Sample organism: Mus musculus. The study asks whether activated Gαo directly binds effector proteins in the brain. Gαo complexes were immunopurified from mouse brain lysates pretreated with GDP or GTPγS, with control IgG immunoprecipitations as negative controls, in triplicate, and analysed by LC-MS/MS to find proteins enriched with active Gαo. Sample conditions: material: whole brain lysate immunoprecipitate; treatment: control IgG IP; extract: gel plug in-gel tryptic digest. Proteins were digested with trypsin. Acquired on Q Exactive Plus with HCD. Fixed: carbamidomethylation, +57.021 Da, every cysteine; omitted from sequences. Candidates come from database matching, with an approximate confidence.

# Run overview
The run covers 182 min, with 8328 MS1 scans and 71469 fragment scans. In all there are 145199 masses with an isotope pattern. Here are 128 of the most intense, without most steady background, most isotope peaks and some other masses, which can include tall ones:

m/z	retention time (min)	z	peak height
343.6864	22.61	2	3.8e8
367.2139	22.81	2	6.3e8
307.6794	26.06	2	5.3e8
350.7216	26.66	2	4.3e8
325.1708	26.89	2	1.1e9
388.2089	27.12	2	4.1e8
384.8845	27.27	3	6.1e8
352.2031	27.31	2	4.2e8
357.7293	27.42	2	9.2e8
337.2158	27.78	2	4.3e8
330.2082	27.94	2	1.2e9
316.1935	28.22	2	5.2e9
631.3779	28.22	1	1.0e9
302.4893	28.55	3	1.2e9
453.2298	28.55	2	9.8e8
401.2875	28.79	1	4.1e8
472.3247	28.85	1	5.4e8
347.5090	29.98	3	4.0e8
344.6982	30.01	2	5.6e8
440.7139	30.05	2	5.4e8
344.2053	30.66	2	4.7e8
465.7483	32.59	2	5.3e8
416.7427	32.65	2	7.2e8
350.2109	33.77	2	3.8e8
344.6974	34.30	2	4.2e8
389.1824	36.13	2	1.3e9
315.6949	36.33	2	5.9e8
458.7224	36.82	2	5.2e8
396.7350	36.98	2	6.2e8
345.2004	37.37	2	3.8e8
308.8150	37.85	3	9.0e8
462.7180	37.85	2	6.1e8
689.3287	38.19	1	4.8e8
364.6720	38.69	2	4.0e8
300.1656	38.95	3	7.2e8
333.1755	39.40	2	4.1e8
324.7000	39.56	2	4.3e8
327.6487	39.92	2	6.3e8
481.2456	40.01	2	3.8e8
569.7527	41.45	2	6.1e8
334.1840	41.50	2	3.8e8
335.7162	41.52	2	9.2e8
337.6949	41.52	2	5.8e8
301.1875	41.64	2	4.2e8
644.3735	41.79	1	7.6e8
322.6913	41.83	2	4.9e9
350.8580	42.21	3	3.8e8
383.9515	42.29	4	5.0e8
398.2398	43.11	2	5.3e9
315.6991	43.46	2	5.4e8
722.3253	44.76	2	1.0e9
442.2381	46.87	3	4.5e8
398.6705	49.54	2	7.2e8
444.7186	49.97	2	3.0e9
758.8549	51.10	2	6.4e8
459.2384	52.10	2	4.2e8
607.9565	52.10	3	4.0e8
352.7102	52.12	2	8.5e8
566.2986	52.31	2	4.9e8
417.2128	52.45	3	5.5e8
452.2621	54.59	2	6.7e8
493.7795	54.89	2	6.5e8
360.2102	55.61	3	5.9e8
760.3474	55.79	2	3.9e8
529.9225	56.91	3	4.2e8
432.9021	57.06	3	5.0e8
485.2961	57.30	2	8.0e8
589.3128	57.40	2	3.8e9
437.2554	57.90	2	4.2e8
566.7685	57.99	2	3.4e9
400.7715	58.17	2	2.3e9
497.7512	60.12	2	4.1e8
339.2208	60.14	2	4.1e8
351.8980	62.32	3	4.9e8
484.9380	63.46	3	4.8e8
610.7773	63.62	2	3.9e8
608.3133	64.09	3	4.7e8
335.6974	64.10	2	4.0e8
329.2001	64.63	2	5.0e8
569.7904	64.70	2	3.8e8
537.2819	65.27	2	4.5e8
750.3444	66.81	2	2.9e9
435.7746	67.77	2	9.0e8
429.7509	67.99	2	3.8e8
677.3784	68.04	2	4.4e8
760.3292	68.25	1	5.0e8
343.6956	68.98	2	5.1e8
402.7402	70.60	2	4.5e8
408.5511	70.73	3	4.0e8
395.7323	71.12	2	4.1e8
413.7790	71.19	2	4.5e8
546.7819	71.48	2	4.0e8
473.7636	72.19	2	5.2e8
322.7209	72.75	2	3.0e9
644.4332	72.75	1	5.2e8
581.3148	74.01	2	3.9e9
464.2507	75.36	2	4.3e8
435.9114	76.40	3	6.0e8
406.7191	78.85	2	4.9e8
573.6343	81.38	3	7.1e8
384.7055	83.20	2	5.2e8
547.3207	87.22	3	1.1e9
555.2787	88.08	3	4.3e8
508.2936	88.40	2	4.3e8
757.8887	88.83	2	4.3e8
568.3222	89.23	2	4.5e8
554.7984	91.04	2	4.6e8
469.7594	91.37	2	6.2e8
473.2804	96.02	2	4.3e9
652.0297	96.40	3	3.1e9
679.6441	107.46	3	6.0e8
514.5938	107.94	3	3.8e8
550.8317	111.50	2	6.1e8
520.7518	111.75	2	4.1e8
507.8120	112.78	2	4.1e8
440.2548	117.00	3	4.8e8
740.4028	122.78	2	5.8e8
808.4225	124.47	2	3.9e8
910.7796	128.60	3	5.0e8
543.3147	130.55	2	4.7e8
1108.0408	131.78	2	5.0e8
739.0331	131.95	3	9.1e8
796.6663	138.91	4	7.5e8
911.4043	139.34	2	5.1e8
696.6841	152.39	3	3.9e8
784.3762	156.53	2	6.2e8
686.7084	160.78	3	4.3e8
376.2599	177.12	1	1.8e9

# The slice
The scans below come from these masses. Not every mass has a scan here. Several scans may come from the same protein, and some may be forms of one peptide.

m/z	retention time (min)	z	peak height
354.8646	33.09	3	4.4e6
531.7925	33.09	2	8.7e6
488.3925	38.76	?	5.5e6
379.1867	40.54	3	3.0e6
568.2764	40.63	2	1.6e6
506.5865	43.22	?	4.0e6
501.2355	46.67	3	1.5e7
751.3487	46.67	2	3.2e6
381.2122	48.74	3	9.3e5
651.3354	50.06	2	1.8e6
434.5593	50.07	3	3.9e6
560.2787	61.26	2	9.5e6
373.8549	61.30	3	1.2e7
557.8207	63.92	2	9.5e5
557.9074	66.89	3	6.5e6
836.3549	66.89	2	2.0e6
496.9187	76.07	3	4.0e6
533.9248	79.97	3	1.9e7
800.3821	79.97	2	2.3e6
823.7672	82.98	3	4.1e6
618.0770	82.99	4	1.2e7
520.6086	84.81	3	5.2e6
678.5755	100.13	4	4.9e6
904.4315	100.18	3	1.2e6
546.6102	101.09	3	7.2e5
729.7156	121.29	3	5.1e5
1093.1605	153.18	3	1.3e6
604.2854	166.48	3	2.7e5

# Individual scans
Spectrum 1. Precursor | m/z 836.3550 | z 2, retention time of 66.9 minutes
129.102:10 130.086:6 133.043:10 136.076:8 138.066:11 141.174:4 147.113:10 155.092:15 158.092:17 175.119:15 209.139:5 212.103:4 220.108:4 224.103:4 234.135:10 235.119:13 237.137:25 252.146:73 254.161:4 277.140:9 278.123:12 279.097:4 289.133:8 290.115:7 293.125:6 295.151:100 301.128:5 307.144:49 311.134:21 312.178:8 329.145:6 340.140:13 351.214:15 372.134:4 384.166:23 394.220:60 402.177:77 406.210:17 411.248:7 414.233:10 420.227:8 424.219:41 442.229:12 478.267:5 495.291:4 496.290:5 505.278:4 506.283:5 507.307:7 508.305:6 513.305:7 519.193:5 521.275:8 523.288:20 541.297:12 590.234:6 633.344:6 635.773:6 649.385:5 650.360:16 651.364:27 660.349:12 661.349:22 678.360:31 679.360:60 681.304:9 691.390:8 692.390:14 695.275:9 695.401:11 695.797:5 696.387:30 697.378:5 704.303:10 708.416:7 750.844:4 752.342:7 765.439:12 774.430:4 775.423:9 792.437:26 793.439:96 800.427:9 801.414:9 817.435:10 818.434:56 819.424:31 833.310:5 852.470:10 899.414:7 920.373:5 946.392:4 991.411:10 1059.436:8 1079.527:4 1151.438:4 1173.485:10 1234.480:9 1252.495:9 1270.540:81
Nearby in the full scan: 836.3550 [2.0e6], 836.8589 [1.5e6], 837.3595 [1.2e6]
Fragment assignments: 147.11 y1 +K; 307.14 y2 +C; 420.23 y3 +I; 521.28 y4 +T; 681.30 y5 +C; 752.34 y6 +A; 899.41 y7 +F; 1059.44 y8 +C; 1173.49 y9 +N; 1270.54 y10 +P; 635.77 y10²⁺; 704.30 y11²⁺ +H; 402.18 b3 +TYH; 920.37 b7; 991.41 b8 +A; 1151.44 b9 +C; 1252.50 b10 +T; 129.10 y1-H2O; 130.09 y1-NH3; 289.13 y2-H2O; 290.12 y2-NH3; 384.17 b3-H2O; 1234.48 b10-H2O; 372.13 int(PNC); 133.04 imm. C(cam); 136.08 imm. Y
Call: TYHPNCFACTICK
Reliability: very strong, 99%
Other possibilities: none in contention
Source protein: Actin-binding LIM protein 1 (Ablim1, Q8K4G5)

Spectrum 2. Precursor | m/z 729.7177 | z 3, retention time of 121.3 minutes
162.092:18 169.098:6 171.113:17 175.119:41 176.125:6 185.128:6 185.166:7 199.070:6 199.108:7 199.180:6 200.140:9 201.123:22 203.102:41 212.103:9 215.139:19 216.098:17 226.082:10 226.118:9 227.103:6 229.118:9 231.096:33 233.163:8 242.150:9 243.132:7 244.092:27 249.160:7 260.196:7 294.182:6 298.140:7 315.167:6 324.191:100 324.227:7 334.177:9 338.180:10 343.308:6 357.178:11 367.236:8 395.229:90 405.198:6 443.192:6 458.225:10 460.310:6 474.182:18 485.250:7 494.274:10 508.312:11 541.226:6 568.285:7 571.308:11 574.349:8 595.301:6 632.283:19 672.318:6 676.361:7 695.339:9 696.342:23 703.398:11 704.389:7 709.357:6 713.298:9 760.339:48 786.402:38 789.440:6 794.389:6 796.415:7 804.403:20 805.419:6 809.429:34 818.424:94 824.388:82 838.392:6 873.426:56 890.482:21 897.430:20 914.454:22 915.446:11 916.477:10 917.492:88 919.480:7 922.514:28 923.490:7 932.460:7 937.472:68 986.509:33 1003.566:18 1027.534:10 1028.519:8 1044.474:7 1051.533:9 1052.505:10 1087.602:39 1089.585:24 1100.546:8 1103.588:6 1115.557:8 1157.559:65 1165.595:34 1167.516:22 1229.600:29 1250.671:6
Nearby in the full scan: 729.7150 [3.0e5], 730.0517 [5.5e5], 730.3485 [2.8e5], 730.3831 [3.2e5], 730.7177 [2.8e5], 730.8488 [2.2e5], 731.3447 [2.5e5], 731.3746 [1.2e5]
Fragment assignments: 260.20 y2 +IK; 460.31 y4 +SL; 574.35 y5 +N; 703.40 y6 +E; 818.42 y7 +N(deam); 917.49 y8 +V; 1087.60 y10 +GI; 1250.67 y11 +Y; 494.27 b5; 709.36 b8 +TGG; 824.39 b9 +D; 937.47 b10 +I; 1100.55 b11 +Y; 1157.56 b12 +G; 226.12 b3-H2O; 919.48 b10-H2O; 676.36 b14-H2O²⁺; 216.10 int(TGG); 315.17 int(NSL); 334.18 int(IYG); 338.18 int(SHI)
Call: VGSHITGGDIYGIVN(deam)ENSLIK
Reliability: strong, 95%
Other possibilities: none in contention
Source protein: V-type proton ATPase catalytic subunit A (Atp6v1a, P50516)

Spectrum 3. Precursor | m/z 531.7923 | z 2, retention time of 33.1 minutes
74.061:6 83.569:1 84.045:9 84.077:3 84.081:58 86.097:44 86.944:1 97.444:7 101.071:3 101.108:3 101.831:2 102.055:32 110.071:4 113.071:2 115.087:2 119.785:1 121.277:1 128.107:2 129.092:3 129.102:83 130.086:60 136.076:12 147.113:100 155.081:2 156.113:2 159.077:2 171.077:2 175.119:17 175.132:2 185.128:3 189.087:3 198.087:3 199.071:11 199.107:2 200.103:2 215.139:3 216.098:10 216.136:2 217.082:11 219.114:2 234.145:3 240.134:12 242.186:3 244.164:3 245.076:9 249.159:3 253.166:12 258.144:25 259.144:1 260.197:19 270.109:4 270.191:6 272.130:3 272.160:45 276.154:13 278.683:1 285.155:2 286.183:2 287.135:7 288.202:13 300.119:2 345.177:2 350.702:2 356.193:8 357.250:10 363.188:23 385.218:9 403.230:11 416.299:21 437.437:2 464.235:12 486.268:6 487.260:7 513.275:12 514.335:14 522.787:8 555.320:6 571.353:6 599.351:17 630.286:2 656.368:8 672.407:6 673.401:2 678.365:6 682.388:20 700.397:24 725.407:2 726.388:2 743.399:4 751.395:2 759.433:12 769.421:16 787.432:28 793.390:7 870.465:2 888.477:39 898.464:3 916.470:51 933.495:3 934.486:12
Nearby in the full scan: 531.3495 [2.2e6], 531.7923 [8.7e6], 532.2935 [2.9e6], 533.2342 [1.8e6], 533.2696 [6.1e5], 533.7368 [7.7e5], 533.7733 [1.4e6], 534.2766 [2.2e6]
Fragment assignments: 147.11 y1 +K; 276.15 y2 +E; 363.19 y3 +S; 464.24 y4 +T; 678.37 y6 +TL; 793.39 y7 +D; 270.19 b2 +LR; 385.22 b3 +D; 486.27 b4 +T; 599.35 b5 +L; 700.40 b6 +T; 350.70 b6²⁺; 787.43 b7 +S; 916.47 b8 +E; 129.10 y1-H2O; 130.09 y1-NH3; 258.14 y2-H2O; 345.18 y3-H2O; 253.17 b2-NH3; 682.39 b6-H2O; 769.42 b7-H2O; 898.46 b8-H2O; 571.35 a5; 759.43 a7; 888.48 a8; 522.79 precursor-H2O²⁺; 171.08 int(TS-H2O); 189.09 int(TS); 199.07 int(DT-H2O); 215.14 int(TL); 217.08 int(DT); 74.06 imm. T; 84.05 imm. E-H2O; 84.08 imm. K-NH3; 86.10 imm. L/I; 101.11 imm. K; 102.06 imm. E
Call: LRDTLTSEK
Reliability: very strong, 99%
Other possibilities: none in contention
Source protein: Calcyclin-binding protein (Cacybp, Q9CXW3)

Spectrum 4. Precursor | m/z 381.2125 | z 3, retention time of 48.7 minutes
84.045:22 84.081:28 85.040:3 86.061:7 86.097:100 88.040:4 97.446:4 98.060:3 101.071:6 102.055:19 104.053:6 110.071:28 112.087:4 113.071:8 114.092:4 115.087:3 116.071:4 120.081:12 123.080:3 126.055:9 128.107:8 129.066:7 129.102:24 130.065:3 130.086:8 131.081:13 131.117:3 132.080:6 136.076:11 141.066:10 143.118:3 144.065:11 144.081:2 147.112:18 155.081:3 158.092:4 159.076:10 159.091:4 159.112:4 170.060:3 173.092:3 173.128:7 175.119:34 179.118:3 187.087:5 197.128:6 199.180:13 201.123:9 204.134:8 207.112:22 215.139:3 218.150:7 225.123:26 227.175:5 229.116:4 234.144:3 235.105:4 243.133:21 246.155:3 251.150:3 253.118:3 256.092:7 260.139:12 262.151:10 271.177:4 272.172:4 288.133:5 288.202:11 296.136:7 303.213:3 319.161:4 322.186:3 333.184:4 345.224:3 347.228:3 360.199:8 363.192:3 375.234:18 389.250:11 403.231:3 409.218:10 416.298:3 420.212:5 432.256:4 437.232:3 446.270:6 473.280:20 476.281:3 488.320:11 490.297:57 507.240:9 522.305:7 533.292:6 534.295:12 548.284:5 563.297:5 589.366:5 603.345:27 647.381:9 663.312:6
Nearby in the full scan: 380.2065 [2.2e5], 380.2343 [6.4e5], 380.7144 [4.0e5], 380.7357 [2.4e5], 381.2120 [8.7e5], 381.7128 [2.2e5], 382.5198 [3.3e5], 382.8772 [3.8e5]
Fragment assignments: 147.11 y1 +K; 204.13 y2 +G; 319.16 y3 +D; 420.21 y4 +T; 507.24 y5 +S; 159.08 b2 +AS; 296.14 b3 +H; 409.22 b4 +I; 522.31 b5 +L; 129.10 y1-H2O; 130.09 y1-NH3; 141.07 b2-H2O; 403.23 b8-H2O²⁺; 131.08 a2; 84.08 imm. K-NH3; 86.10 imm. L/I; 88.04 imm. D; 110.07 imm. H
Call: ASHILISTDGK
Reliability: very strong, 99%
Other possibilities: none in contention
Source protein: STE20-related kinase adapter protein alpha (Strada, Q3UUJ4)

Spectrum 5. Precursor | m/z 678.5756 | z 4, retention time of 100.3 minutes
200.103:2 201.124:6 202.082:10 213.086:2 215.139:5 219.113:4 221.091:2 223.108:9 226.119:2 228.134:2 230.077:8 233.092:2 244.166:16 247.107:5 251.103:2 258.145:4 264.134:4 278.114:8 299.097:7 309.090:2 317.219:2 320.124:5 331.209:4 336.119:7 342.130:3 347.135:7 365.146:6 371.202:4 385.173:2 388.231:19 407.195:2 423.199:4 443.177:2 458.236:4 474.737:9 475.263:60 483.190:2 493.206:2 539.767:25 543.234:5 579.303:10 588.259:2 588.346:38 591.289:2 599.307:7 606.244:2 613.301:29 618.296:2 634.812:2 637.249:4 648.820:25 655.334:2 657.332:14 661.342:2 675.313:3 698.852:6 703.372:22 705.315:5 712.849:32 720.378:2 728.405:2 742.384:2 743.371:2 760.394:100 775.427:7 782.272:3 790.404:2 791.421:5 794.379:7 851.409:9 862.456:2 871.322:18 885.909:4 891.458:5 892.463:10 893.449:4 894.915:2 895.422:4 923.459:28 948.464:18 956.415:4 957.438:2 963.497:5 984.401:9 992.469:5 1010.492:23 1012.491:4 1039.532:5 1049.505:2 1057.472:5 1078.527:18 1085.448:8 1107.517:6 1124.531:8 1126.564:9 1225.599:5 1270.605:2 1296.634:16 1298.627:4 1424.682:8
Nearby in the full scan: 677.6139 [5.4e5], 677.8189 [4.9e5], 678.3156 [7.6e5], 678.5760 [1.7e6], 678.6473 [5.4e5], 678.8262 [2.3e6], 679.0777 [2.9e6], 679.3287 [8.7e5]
Fragment assignments: 331.21 y3 +GVR; 388.23 y4 +G; 475.26 y5 +S; 588.35 y6 +I; 703.37 y7 +D; 760.39 y8 +G; 923.46 y9 +Y; 1010.49 y10 +S; 1124.53 y11 +N; 1298.63 y24²⁺; 423.20 b4; 579.30 b5 +R; 775.43 b7 +PV; 862.46 b8 +S; 963.50 b9 +T; 1078.53 b10 +D; 539.77 b10²⁺; 1225.60 b11 +F; 613.30 b11²⁺; 1296.63 b12 +A; 648.82 b12²⁺; 1424.68 b13 +Q; 712.85 b13²⁺; 794.38 b14²⁺ +Y; 851.41 b15²⁺ +N; 894.92 b16²⁺ +S; 371.20 y4-NH3; 458.24 y5-NH3; 742.38 y8-H2O; 743.37 y8-NH3; 885.91 b16-H2O²⁺; 258.15 a3; 200.10 int(AQ); 201.12 int(IS); 202.08 int(NS); 219.11 int(FA); 221.09 int(YG); 223.11 int(SY-CO); 233.09 int(SY-H2O); 251.10 int(SY); 278.11 int(YN); 336.12 int(YGD); 347.14 int(YNS-H2O); 365.15 int(YNS); 493.21 int(QYNS); 895.42 b16²⁺ M+1
Call: N(deam)GLHRPVSTDFAQYNSYGDISGGVR
Reliability: strong, 95%
Other possibilities: none in contention
Source protein: Actin-binding LIM protein 1 (Ablim1, Q8K4G5)

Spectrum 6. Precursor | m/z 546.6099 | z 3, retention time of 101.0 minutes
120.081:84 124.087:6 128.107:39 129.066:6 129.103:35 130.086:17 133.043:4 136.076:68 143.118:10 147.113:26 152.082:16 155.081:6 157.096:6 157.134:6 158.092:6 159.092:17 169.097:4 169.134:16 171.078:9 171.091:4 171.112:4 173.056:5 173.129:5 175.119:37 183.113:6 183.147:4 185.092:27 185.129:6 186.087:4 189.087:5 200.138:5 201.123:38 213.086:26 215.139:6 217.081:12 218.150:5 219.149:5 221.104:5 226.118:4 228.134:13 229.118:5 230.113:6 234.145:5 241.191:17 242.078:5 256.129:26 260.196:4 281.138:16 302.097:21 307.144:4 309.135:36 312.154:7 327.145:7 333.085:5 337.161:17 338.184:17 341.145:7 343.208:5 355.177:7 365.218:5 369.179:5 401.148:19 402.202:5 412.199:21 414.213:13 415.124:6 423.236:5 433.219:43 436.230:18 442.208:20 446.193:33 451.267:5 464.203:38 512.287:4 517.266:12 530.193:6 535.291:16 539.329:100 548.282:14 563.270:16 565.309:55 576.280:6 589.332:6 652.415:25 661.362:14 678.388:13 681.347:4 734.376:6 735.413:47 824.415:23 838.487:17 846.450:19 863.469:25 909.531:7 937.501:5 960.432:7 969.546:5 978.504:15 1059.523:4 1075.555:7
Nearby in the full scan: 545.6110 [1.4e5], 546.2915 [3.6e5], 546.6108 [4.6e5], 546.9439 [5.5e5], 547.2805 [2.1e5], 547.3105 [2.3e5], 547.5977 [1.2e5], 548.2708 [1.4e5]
Fragment assignments: 175.12 y1 +R; 338.18 y2 +Y; 451.27 y3 +I; 565.31 y4 +N; 678.39 y5 +I; 735.41 y6 +G; 863.47 y7 +Q; 978.50 y8 +D; 1075.56 y9 +P; 327.15 b2 +(ac)-HF; 464.20 b3 +H; 563.27 b4 +V; 960.43 b8; 158.09 y1-NH3; 548.28 y4-NH3; 661.36 y5-NH3; 846.45 y7-NH3; 309.14 b2-H2O; 446.19 b3-H2O; 152.08 a1; 312.15 int(VPD); 341.15 int(PDQ); 120.08 imm. F; 136.08 imm. Y
Call: (ac)-HFHVPDQGINIYR
Reliability: strong, 85%
Other possibilities: none in contention
Source protein: Actin-binding LIM protein 1 (Ablim1, Q8K4G5)

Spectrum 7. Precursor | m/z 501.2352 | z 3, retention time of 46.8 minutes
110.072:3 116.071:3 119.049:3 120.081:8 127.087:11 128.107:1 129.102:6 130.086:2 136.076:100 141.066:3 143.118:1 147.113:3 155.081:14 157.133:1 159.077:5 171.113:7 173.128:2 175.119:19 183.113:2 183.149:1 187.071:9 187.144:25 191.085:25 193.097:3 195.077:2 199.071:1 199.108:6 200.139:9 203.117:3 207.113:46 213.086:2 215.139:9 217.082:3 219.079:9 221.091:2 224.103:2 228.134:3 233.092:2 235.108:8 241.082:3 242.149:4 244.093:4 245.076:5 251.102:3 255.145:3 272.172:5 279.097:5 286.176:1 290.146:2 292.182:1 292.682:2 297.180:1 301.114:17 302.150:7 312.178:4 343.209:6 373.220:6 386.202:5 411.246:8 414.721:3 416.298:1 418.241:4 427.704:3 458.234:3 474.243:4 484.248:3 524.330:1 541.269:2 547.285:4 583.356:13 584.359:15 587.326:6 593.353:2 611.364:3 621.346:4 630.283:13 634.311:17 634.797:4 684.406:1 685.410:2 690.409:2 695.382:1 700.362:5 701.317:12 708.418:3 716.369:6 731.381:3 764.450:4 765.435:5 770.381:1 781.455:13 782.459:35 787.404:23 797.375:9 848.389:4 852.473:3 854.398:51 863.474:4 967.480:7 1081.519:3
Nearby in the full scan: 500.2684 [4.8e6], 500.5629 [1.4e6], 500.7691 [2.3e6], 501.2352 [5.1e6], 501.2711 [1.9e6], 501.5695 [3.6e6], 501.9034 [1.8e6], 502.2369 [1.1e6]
Fragment assignments: 175.12 y1 +R; 290.15 y2 +D; 418.24 y3 +K; 547.29 y4 +E; 634.31 y5 +S; 797.38 y6 +Y; 854.40 y7 +G; 427.70 y7²⁺; 967.48 y8 +I; 484.25 y8²⁺; 1081.52 y9 +N; 541.27 y9²⁺; 235.11 b2 +AY; 630.28 b6-H2O; 207.11 a2; 301.11 int(GEN); 136.08 imm. Y
Call: AYGENIGYSEKDR
Reliability: very strong, 99%
Other possibilities: none in contention
Source protein: Sodium/potassium-transporting ATPase subunit beta-1 (Atp1b1, P14094)

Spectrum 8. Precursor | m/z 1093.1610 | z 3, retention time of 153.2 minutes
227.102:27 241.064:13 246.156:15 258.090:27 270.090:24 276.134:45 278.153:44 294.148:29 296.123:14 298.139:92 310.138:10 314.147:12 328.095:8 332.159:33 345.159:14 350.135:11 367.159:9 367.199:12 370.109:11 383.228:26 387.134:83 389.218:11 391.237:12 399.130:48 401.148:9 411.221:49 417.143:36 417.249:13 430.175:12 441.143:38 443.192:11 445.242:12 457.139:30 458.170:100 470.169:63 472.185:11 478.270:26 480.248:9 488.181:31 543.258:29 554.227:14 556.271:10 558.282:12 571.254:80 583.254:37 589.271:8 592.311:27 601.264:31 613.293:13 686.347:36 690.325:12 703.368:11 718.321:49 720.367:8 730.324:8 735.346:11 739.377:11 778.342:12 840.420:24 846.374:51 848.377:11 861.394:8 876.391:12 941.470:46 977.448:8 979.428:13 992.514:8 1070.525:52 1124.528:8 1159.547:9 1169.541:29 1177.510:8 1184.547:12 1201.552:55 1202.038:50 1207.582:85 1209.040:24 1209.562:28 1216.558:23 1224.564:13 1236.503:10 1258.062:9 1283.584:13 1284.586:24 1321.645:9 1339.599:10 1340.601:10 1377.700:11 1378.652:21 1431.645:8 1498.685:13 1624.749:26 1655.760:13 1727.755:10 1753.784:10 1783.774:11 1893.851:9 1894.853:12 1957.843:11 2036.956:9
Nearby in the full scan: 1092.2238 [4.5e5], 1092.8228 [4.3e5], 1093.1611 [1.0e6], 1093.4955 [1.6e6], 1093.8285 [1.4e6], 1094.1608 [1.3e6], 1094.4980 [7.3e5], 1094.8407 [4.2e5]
Fragment assignments: 278.15 y2 +MK; 391.24 y3 +I; 478.27 y4 +S; 592.31 y5 +N; 739.38 y6 +F; 840.42 y7 +T; 941.47 y8 +T; 1070.53 y9 +E; 1207.58 y10 +H; 1377.70 y12 +GI; 1624.75 y14 +SC; 1753.78 y15 +E; 979.43 y17²⁺ +GM(ox); 1201.55 y21²⁺; 258.09 b2 +CP; 387.13 b3 +E; 488.18 b4 +T; 601.26 b5 +L; 876.39 b7 +FQ; 1957.84 b17; 1893.85 y17-CH4SO; 1169.54 y21-CH4SO²⁺; 470.17 b4-H2O; 583.25 b5-H2O; 730.32 b6-H2O; 332.16 int(PSF); 389.22 int(LFQ); 445.24 int(PSFL); 1894.85 y17-CH4SO M+1
Call: CPETLFQPSFLGM(ox)ESCGIHETTFNSIMK
Reliability: moderate, 75%
Other possibilities: none in contention

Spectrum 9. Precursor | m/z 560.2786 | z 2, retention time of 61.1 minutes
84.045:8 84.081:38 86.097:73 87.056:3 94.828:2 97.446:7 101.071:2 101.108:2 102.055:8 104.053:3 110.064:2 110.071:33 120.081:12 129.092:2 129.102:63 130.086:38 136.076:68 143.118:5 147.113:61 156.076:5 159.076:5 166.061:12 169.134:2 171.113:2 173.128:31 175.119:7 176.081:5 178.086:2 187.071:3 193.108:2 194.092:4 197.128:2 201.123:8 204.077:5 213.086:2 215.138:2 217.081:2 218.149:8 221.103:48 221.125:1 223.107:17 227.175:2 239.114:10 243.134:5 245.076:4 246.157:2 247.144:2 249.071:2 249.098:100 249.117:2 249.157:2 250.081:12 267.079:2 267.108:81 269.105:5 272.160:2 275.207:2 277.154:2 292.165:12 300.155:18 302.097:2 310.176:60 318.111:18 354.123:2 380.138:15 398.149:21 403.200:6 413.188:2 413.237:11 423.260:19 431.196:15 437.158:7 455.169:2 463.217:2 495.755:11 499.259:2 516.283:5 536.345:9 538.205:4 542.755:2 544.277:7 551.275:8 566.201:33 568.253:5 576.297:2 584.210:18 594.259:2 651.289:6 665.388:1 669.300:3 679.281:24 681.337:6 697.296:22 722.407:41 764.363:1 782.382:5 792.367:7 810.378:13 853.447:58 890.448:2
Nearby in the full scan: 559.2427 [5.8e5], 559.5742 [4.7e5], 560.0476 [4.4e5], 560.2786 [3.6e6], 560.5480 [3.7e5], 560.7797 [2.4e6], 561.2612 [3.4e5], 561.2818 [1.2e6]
Fragment assignments: 147.11 y1 +K; 310.18 y2 +Y; 423.26 y3 +L; 536.35 y4 +I; 665.39 y5 +E; 722.41 y6 +G; 853.45 y7 +M; 495.76 y8²⁺ +H; 267.11 b2 +EH; 398.15 b3 +M; 455.17 b4 +G; 584.21 b5 +E; 697.30 b6 +I; 810.38 b7 +L; 129.10 y1-H2O; 130.09 y1-NH3; 292.17 y2-H2O; 249.10 b2-H2O; 380.14 b3-H2O; 437.16 b4-H2O; 566.20 b5-H2O; 679.28 b6-H2O; 792.37 b7-H2O; 102.06 a1; 239.11 a2; 669.30 a6; 782.38 a7; 551.28 precursor-H2O²⁺; 159.08 int(GE-CO); 187.07 int(GE); 215.14 int(EI-CO); 227.18 int(IL); 243.13 int(EI); 249.16 int(LY-CO); 269.11 int(HM); 277.15 int(LY); 300.16 int(GEI); 318.11 int(MGE); 413.24 int(GEIL); 431.20 int(MGEI); 84.05 imm. E-H2O; 84.08 imm. K-NH3; 86.10 imm. L/I; 101.11 imm. K; 104.05 imm. M; 110.07 imm. H; 136.08 imm. Y
Call: EHMGEILYK
Reliability: very strong, 99%
Other possibilities: none in contention
Source protein: V-type proton ATPase catalytic subunit A (Atp6v1a, P50516)

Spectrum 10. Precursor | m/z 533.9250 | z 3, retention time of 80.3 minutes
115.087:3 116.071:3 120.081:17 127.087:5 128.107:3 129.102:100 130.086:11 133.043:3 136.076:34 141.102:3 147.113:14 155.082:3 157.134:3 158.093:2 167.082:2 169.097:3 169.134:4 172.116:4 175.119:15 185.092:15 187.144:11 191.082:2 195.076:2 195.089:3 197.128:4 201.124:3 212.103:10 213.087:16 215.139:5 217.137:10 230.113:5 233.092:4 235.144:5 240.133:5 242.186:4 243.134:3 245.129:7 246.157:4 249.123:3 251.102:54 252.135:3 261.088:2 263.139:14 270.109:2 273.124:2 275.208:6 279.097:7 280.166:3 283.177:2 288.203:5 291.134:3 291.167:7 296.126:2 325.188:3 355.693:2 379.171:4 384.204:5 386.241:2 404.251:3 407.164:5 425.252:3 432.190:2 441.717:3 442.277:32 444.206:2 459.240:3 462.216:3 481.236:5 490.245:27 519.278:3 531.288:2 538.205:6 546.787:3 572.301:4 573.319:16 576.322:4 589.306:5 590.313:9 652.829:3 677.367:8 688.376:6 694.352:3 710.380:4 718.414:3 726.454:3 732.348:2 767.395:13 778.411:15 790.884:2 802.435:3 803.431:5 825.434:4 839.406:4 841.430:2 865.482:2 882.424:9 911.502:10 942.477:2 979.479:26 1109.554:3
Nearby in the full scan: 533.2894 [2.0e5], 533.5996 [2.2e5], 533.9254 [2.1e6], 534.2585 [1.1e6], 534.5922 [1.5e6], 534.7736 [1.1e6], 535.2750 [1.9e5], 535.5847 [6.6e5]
Fragment assignments: 175.12 y1 +R; 442.28 y4 +PAV; 573.32 y5 +M; 710.38 y6 +H; 355.69 y6²⁺; 767.40 y7 +G; 384.20 y7²⁺; 882.42 y8 +D; 441.72 y8²⁺; 979.48 y9 +P; 490.25 y9²⁺; 546.79 y10²⁺ +L; 279.10 b2 +DY; 407.16 b3 +Q; 158.09 y1-NH3; 425.25 y4-NH3; 481.24 y9-H2O²⁺; 652.83 y12-NH3²⁺; 261.09 b2-H2O; 251.10 a2; 270.11 int(PDG); 538.21 int(PDGHM); 136.08 imm. Y
Call: DYQTLPDGHMPAVR
Reliability: very strong, 99%
Other possibilities: none in contention
Source protein: Actin-binding LIM protein 1 (Ablim1, Q8K4G5)

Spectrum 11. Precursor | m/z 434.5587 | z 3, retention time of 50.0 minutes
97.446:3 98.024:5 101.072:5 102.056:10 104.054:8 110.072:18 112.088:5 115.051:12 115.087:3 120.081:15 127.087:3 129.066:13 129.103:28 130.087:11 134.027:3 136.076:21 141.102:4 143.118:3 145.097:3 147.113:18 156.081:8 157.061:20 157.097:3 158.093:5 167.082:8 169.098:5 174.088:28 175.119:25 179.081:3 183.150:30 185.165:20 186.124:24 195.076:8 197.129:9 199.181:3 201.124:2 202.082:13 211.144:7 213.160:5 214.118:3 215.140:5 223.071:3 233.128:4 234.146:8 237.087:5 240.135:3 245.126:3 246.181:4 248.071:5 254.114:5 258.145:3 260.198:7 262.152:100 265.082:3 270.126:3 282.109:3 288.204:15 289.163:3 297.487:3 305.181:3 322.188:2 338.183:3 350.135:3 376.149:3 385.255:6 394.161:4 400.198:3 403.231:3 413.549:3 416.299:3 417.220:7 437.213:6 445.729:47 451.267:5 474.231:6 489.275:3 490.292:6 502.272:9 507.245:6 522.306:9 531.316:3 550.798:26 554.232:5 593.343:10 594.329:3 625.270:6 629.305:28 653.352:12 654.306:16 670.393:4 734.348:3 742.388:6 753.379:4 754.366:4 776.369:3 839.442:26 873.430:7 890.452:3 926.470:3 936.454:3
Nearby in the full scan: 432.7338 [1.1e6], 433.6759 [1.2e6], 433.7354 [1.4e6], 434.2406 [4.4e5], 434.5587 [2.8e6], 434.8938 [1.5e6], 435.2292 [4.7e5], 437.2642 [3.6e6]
Fragment assignments: 175.12 y1 +R; 262.15 y2 +S; 474.23 y4 +PD; 890.45 y7 +PYR; 445.73 y7²⁺; 502.27 y8²⁺ +L; 550.80 y9²⁺ +P; 202.08 b2 +NS; 158.09 y1-NH3; 245.13 y2-NH3; 776.37 y6-NH3; 873.43 y7-NH3; 437.21 y7-NH3²⁺; 282.11 b3-NH3; 174.09 a2; 629.31 int(PYRPD); 112.09 imm. R-NH3; 136.08 imm. Y
Call: NSPLPYRPDSR
Reliability: very strong, 99%
Other possibilities: none in contention
Source protein: Actin-binding LIM protein 1 (Ablim1, Q8K4G5)

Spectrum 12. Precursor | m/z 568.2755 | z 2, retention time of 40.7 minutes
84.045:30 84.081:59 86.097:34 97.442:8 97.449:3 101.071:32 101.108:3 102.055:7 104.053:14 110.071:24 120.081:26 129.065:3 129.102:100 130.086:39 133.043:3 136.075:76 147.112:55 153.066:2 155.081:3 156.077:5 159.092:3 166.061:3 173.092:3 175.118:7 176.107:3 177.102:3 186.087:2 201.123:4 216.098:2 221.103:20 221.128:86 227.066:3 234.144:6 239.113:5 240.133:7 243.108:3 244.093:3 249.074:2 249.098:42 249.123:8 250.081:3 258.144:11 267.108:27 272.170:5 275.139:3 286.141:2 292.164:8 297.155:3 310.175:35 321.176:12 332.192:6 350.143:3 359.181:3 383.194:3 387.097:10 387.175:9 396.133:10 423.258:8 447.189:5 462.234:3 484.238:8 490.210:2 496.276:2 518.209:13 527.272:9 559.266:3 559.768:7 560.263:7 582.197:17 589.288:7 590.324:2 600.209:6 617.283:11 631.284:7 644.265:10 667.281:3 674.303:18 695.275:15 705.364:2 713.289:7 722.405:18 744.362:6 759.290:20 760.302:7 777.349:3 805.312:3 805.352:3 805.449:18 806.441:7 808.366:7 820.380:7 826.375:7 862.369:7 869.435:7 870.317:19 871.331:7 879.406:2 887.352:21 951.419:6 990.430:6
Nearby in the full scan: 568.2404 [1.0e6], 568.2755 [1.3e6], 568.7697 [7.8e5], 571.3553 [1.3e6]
Compared with scan 9, the neutral mass is about 15.99 Da heavier. Recurring here: scan 9's b2, y1, y2, y3 and y6. Moved by the same mass: that scan's b5 to 600.21, b6 to 713.29, b7 to 826.38, y7 to 869.44.
Fragment assignments: 147.11 y1 +K; 310.18 y2 +Y; 423.26 y3 +L; 722.41 y6 +GEI; 869.44 y7 +M(ox); 267.11 b2 +EH; 600.21 b5 +M(ox)GE; 713.29 b6 +I; 826.38 b7 +L; 129.10 y1-H2O; 130.09 y1-NH3; 292.16 y2-H2O; 249.10 b2-H2O; 350.14 b3-CH4SO; 396.13 b3-H2O; 582.20 b5-H2O; 695.28 b6-H2O; 808.37 b7-H2O; 102.06 a1; 239.11 a2; 559.27 precursor-H2O²⁺; 447.19 int(M(ox)GEI); 84.05 imm. E-H2O; 84.08 imm. K-NH3; 86.10 imm. L/I; 101.11 imm. K; 104.05 imm. M; 110.07 imm. H; 136.08 imm. Y
Call: EHM(ox)GEILYK
Reliability: very strong, 99%
Other possibilities: none in contention
Source protein: V-type proton ATPase catalytic subunit A (Atp6v1a, P50516)

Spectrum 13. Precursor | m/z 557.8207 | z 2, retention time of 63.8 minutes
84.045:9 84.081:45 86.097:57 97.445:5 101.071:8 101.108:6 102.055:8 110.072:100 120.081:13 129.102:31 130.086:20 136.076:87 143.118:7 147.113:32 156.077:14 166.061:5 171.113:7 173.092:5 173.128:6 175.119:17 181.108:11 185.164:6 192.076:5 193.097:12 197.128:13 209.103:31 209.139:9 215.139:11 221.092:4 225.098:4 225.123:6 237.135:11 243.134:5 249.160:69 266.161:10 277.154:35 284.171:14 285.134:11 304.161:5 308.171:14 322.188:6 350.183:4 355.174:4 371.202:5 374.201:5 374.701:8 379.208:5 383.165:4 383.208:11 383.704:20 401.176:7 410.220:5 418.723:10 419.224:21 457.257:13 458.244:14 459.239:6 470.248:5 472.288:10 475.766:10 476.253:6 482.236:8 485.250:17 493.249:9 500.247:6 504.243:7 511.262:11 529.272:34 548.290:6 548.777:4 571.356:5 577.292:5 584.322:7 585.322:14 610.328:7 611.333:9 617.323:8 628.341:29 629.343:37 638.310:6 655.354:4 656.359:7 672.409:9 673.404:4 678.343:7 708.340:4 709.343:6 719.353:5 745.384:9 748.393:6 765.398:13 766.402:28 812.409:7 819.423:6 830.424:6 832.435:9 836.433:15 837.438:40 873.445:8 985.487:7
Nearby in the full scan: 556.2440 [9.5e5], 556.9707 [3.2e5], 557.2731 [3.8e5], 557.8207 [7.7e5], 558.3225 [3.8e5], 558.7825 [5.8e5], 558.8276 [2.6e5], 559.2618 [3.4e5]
Fragment assignments: nothing assigned
Call: unidentified

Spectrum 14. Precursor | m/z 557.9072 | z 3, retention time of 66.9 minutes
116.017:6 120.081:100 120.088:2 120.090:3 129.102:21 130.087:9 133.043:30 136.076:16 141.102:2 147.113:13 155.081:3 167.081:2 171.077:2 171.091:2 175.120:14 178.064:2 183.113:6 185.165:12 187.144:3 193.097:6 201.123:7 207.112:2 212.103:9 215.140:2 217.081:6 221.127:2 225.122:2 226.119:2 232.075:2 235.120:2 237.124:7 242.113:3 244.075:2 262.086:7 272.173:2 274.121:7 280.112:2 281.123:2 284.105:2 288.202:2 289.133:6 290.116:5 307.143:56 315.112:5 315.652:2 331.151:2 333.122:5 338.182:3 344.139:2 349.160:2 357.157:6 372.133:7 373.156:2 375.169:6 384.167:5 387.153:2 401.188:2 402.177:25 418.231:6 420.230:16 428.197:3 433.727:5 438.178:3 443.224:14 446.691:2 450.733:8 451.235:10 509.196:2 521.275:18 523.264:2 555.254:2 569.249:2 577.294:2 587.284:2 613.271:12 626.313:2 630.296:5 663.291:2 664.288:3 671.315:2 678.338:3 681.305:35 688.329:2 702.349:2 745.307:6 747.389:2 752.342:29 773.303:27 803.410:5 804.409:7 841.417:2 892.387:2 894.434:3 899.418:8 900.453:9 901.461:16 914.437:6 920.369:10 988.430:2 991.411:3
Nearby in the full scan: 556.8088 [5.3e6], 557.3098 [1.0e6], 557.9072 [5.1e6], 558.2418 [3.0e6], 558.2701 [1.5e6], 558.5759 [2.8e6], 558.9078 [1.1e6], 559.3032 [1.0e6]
Same neutral mass as scan 1, at another charge and at about the same time. The peaks in common include scan 1's b8, y1, y2, y3, y4, y5, y6 and y7.
Fragment assignments: 147.11 y1 +K; 307.14 y2 +C; 420.23 y3 +I; 521.28 y4 +T; 681.31 y5 +C; 752.34 y6 +A; 899.42 y7 +F; 402.18 b3 +TYH; 613.27 b5 +PN; 773.30 b6 +C; 387.15 b6²⁺; 920.37 b7 +F; 991.41 b8 +A; 129.10 y1-H2O; 130.09 y1-NH3; 289.13 y2-H2O; 290.12 y2-NH3; 663.29 y5-H2O; 384.17 b3-H2O; 237.12 a2; 745.31 a6; 187.14 int(TI-CO); 212.10 int(PN); 215.14 int(TI); 232.08 int(AC); 235.12 int(HP); 244.08 int(CT-H2O); 262.09 int(CT); 274.12 int(IC); 315.11 int(ACT-H2O); 333.12 int(ACT); 349.16 int(HPN); 357.16 int(CTI-H2O); 372.13 int(PNC); 375.17 int(CTI); 120.08 imm. F; 133.04 imm. C(cam); 136.08 imm. Y
Call: TYHPNCFACTICK
Reliability: very strong, 99%
Other possibilities: none in contention
Source protein: Actin-binding LIM protein 1 (Ablim1, Q8K4G5)

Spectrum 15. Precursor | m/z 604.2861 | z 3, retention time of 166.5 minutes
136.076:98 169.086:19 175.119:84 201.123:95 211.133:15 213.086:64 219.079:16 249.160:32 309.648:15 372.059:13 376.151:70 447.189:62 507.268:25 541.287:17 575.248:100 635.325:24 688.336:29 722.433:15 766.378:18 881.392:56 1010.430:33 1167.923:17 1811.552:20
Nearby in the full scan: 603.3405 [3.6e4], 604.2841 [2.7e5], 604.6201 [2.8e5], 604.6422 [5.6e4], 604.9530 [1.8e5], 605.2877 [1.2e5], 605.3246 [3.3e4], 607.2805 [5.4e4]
Fragment assignments: 175.12 y1 +R; 507.27 y4 +NAF; 635.33 y5 +Q; 766.38 y6 +M; 881.39 y7 +D; 1010.43 y8 +E; 213.09 b2 +(+26)-AD; 376.15 b3 +Y; 447.19 b4 +A; 575.25 b5 +Q; 688.34 b6 +L; 309.65 y5-NH3²⁺; 136.08 imm. Y
Call: (+26)-ADYAQLLEDMQNAFR
Reliability: strong, 90%
Other possibilities: none in contention
Source protein: V-type proton ATPase catalytic subunit A (Atp6v1a, P50516)

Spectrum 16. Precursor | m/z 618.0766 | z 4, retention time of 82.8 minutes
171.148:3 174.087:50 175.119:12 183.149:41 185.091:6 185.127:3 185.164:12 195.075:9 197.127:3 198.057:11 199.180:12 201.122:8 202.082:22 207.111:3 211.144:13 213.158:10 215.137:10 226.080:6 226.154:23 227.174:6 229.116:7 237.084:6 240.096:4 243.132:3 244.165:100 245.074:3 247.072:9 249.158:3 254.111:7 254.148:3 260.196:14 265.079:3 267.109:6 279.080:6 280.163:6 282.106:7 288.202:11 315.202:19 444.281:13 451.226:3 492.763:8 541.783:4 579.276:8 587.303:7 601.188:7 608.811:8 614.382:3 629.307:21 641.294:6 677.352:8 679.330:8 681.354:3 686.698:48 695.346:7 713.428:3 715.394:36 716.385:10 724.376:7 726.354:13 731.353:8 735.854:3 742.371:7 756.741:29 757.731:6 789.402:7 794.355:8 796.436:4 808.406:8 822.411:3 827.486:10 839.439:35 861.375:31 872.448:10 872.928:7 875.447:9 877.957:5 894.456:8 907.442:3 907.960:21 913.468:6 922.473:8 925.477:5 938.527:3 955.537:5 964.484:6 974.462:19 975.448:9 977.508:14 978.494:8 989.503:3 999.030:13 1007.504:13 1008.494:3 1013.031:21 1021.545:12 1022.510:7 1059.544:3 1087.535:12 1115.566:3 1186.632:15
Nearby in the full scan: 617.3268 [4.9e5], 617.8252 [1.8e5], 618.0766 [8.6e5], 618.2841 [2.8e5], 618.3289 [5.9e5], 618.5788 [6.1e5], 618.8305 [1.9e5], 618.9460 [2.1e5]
Fragment assignments: 244.17 y2 +PK; 315.20 y3 +A; 677.35 y6 +YAQ; 875.45 y8 +PT; 1186.63 y11 +PLT; 715.39 y13²⁺ +SR; 686.70 y18³⁺; 756.74 y20³⁺ +PL; 202.08 b2 +NS; 925.48 b8; 978.49 b17²⁺; 226.15 y2-H2O; 282.11 b3-NH3; 1022.51 b9-H2O; 789.40 b14-NH3²⁺; 174.09 a2; 629.31 int(PYRPD)
Call: NSPLPYRPDSRPLTPTYAQAPK
Reliability: strong, 90%
Other possibilities: none in contention
Source protein: Actin-binding LIM protein 1 (Ablim1, Q8K4G5)

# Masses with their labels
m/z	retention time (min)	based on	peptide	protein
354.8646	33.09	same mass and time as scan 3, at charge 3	LRDTLTSEK	Cacybp
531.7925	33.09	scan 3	LRDTLTSEK	Cacybp
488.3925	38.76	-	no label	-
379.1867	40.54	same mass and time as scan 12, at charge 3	EHM(ox)GEILYK	Atp6v1a
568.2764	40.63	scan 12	EHM(ox)GEILYK	Atp6v1a
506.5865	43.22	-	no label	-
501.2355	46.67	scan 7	AYGENIGYSEKDR	Atp1b1
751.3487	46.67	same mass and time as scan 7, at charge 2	AYGENIGYSEKDR	Atp1b1
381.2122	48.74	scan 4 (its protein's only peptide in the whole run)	ASHILISTDGK	Strada (rests on one peptide)
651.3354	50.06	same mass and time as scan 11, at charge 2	NSPLPYRPDSR	Ablim1
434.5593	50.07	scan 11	NSPLPYRPDSR	Ablim1
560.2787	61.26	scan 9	EHMGEILYK	Atp6v1a
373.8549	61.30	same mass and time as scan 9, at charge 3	EHMGEILYK	Atp6v1a
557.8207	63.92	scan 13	no label	-
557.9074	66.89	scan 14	TYHPNCFACTICK	Ablim1
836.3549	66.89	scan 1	TYHPNCFACTICK	Ablim1
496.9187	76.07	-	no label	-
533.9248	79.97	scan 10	DYQTLPDGHMPAVR	Ablim1
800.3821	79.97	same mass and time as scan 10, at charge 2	DYQTLPDGHMPAVR	Ablim1
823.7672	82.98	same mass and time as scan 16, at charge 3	NSPLPYRPDSRPLTPTYAQAPK	Ablim1
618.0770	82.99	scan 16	NSPLPYRPDSRPLTPTYAQAPK	Ablim1
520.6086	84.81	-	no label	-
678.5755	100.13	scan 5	N(deam)GLHRPVSTDFAQYNSYGDISGGVR	Ablim1
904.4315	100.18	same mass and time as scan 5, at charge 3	N(deam)GLHRPVSTDFAQYNSYGDISGGVR	Ablim1
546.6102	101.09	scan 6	(ac)-HFHVPDQGINIYR	Ablim1
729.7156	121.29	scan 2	VGSHITGGDIYGIVN(deam)ENSLIK	Atp6v1a
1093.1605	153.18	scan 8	CPETLFQPSFLGM(ox)ESCGIHETTFNSIMK (uncertain)	-
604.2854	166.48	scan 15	(+26)-ADYAQLLEDMQNAFR	Atp6v1a

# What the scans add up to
- Scans 1, 5, 6, 10, 11, 14 and 16: 6 peptides of Actin-binding LIM protein 1 (Ablim1, Q8K4G5). These scans cover residues 176-188, 573-607 and 745-783 of its 861 residues.
- Scans 2, 9, 12 and 15: 3 peptides of V-type proton ATPase catalytic subunit A (Atp6v1a, P50516). These scans cover residues 143-163, 572-580 and 599-613 of its 617 residues.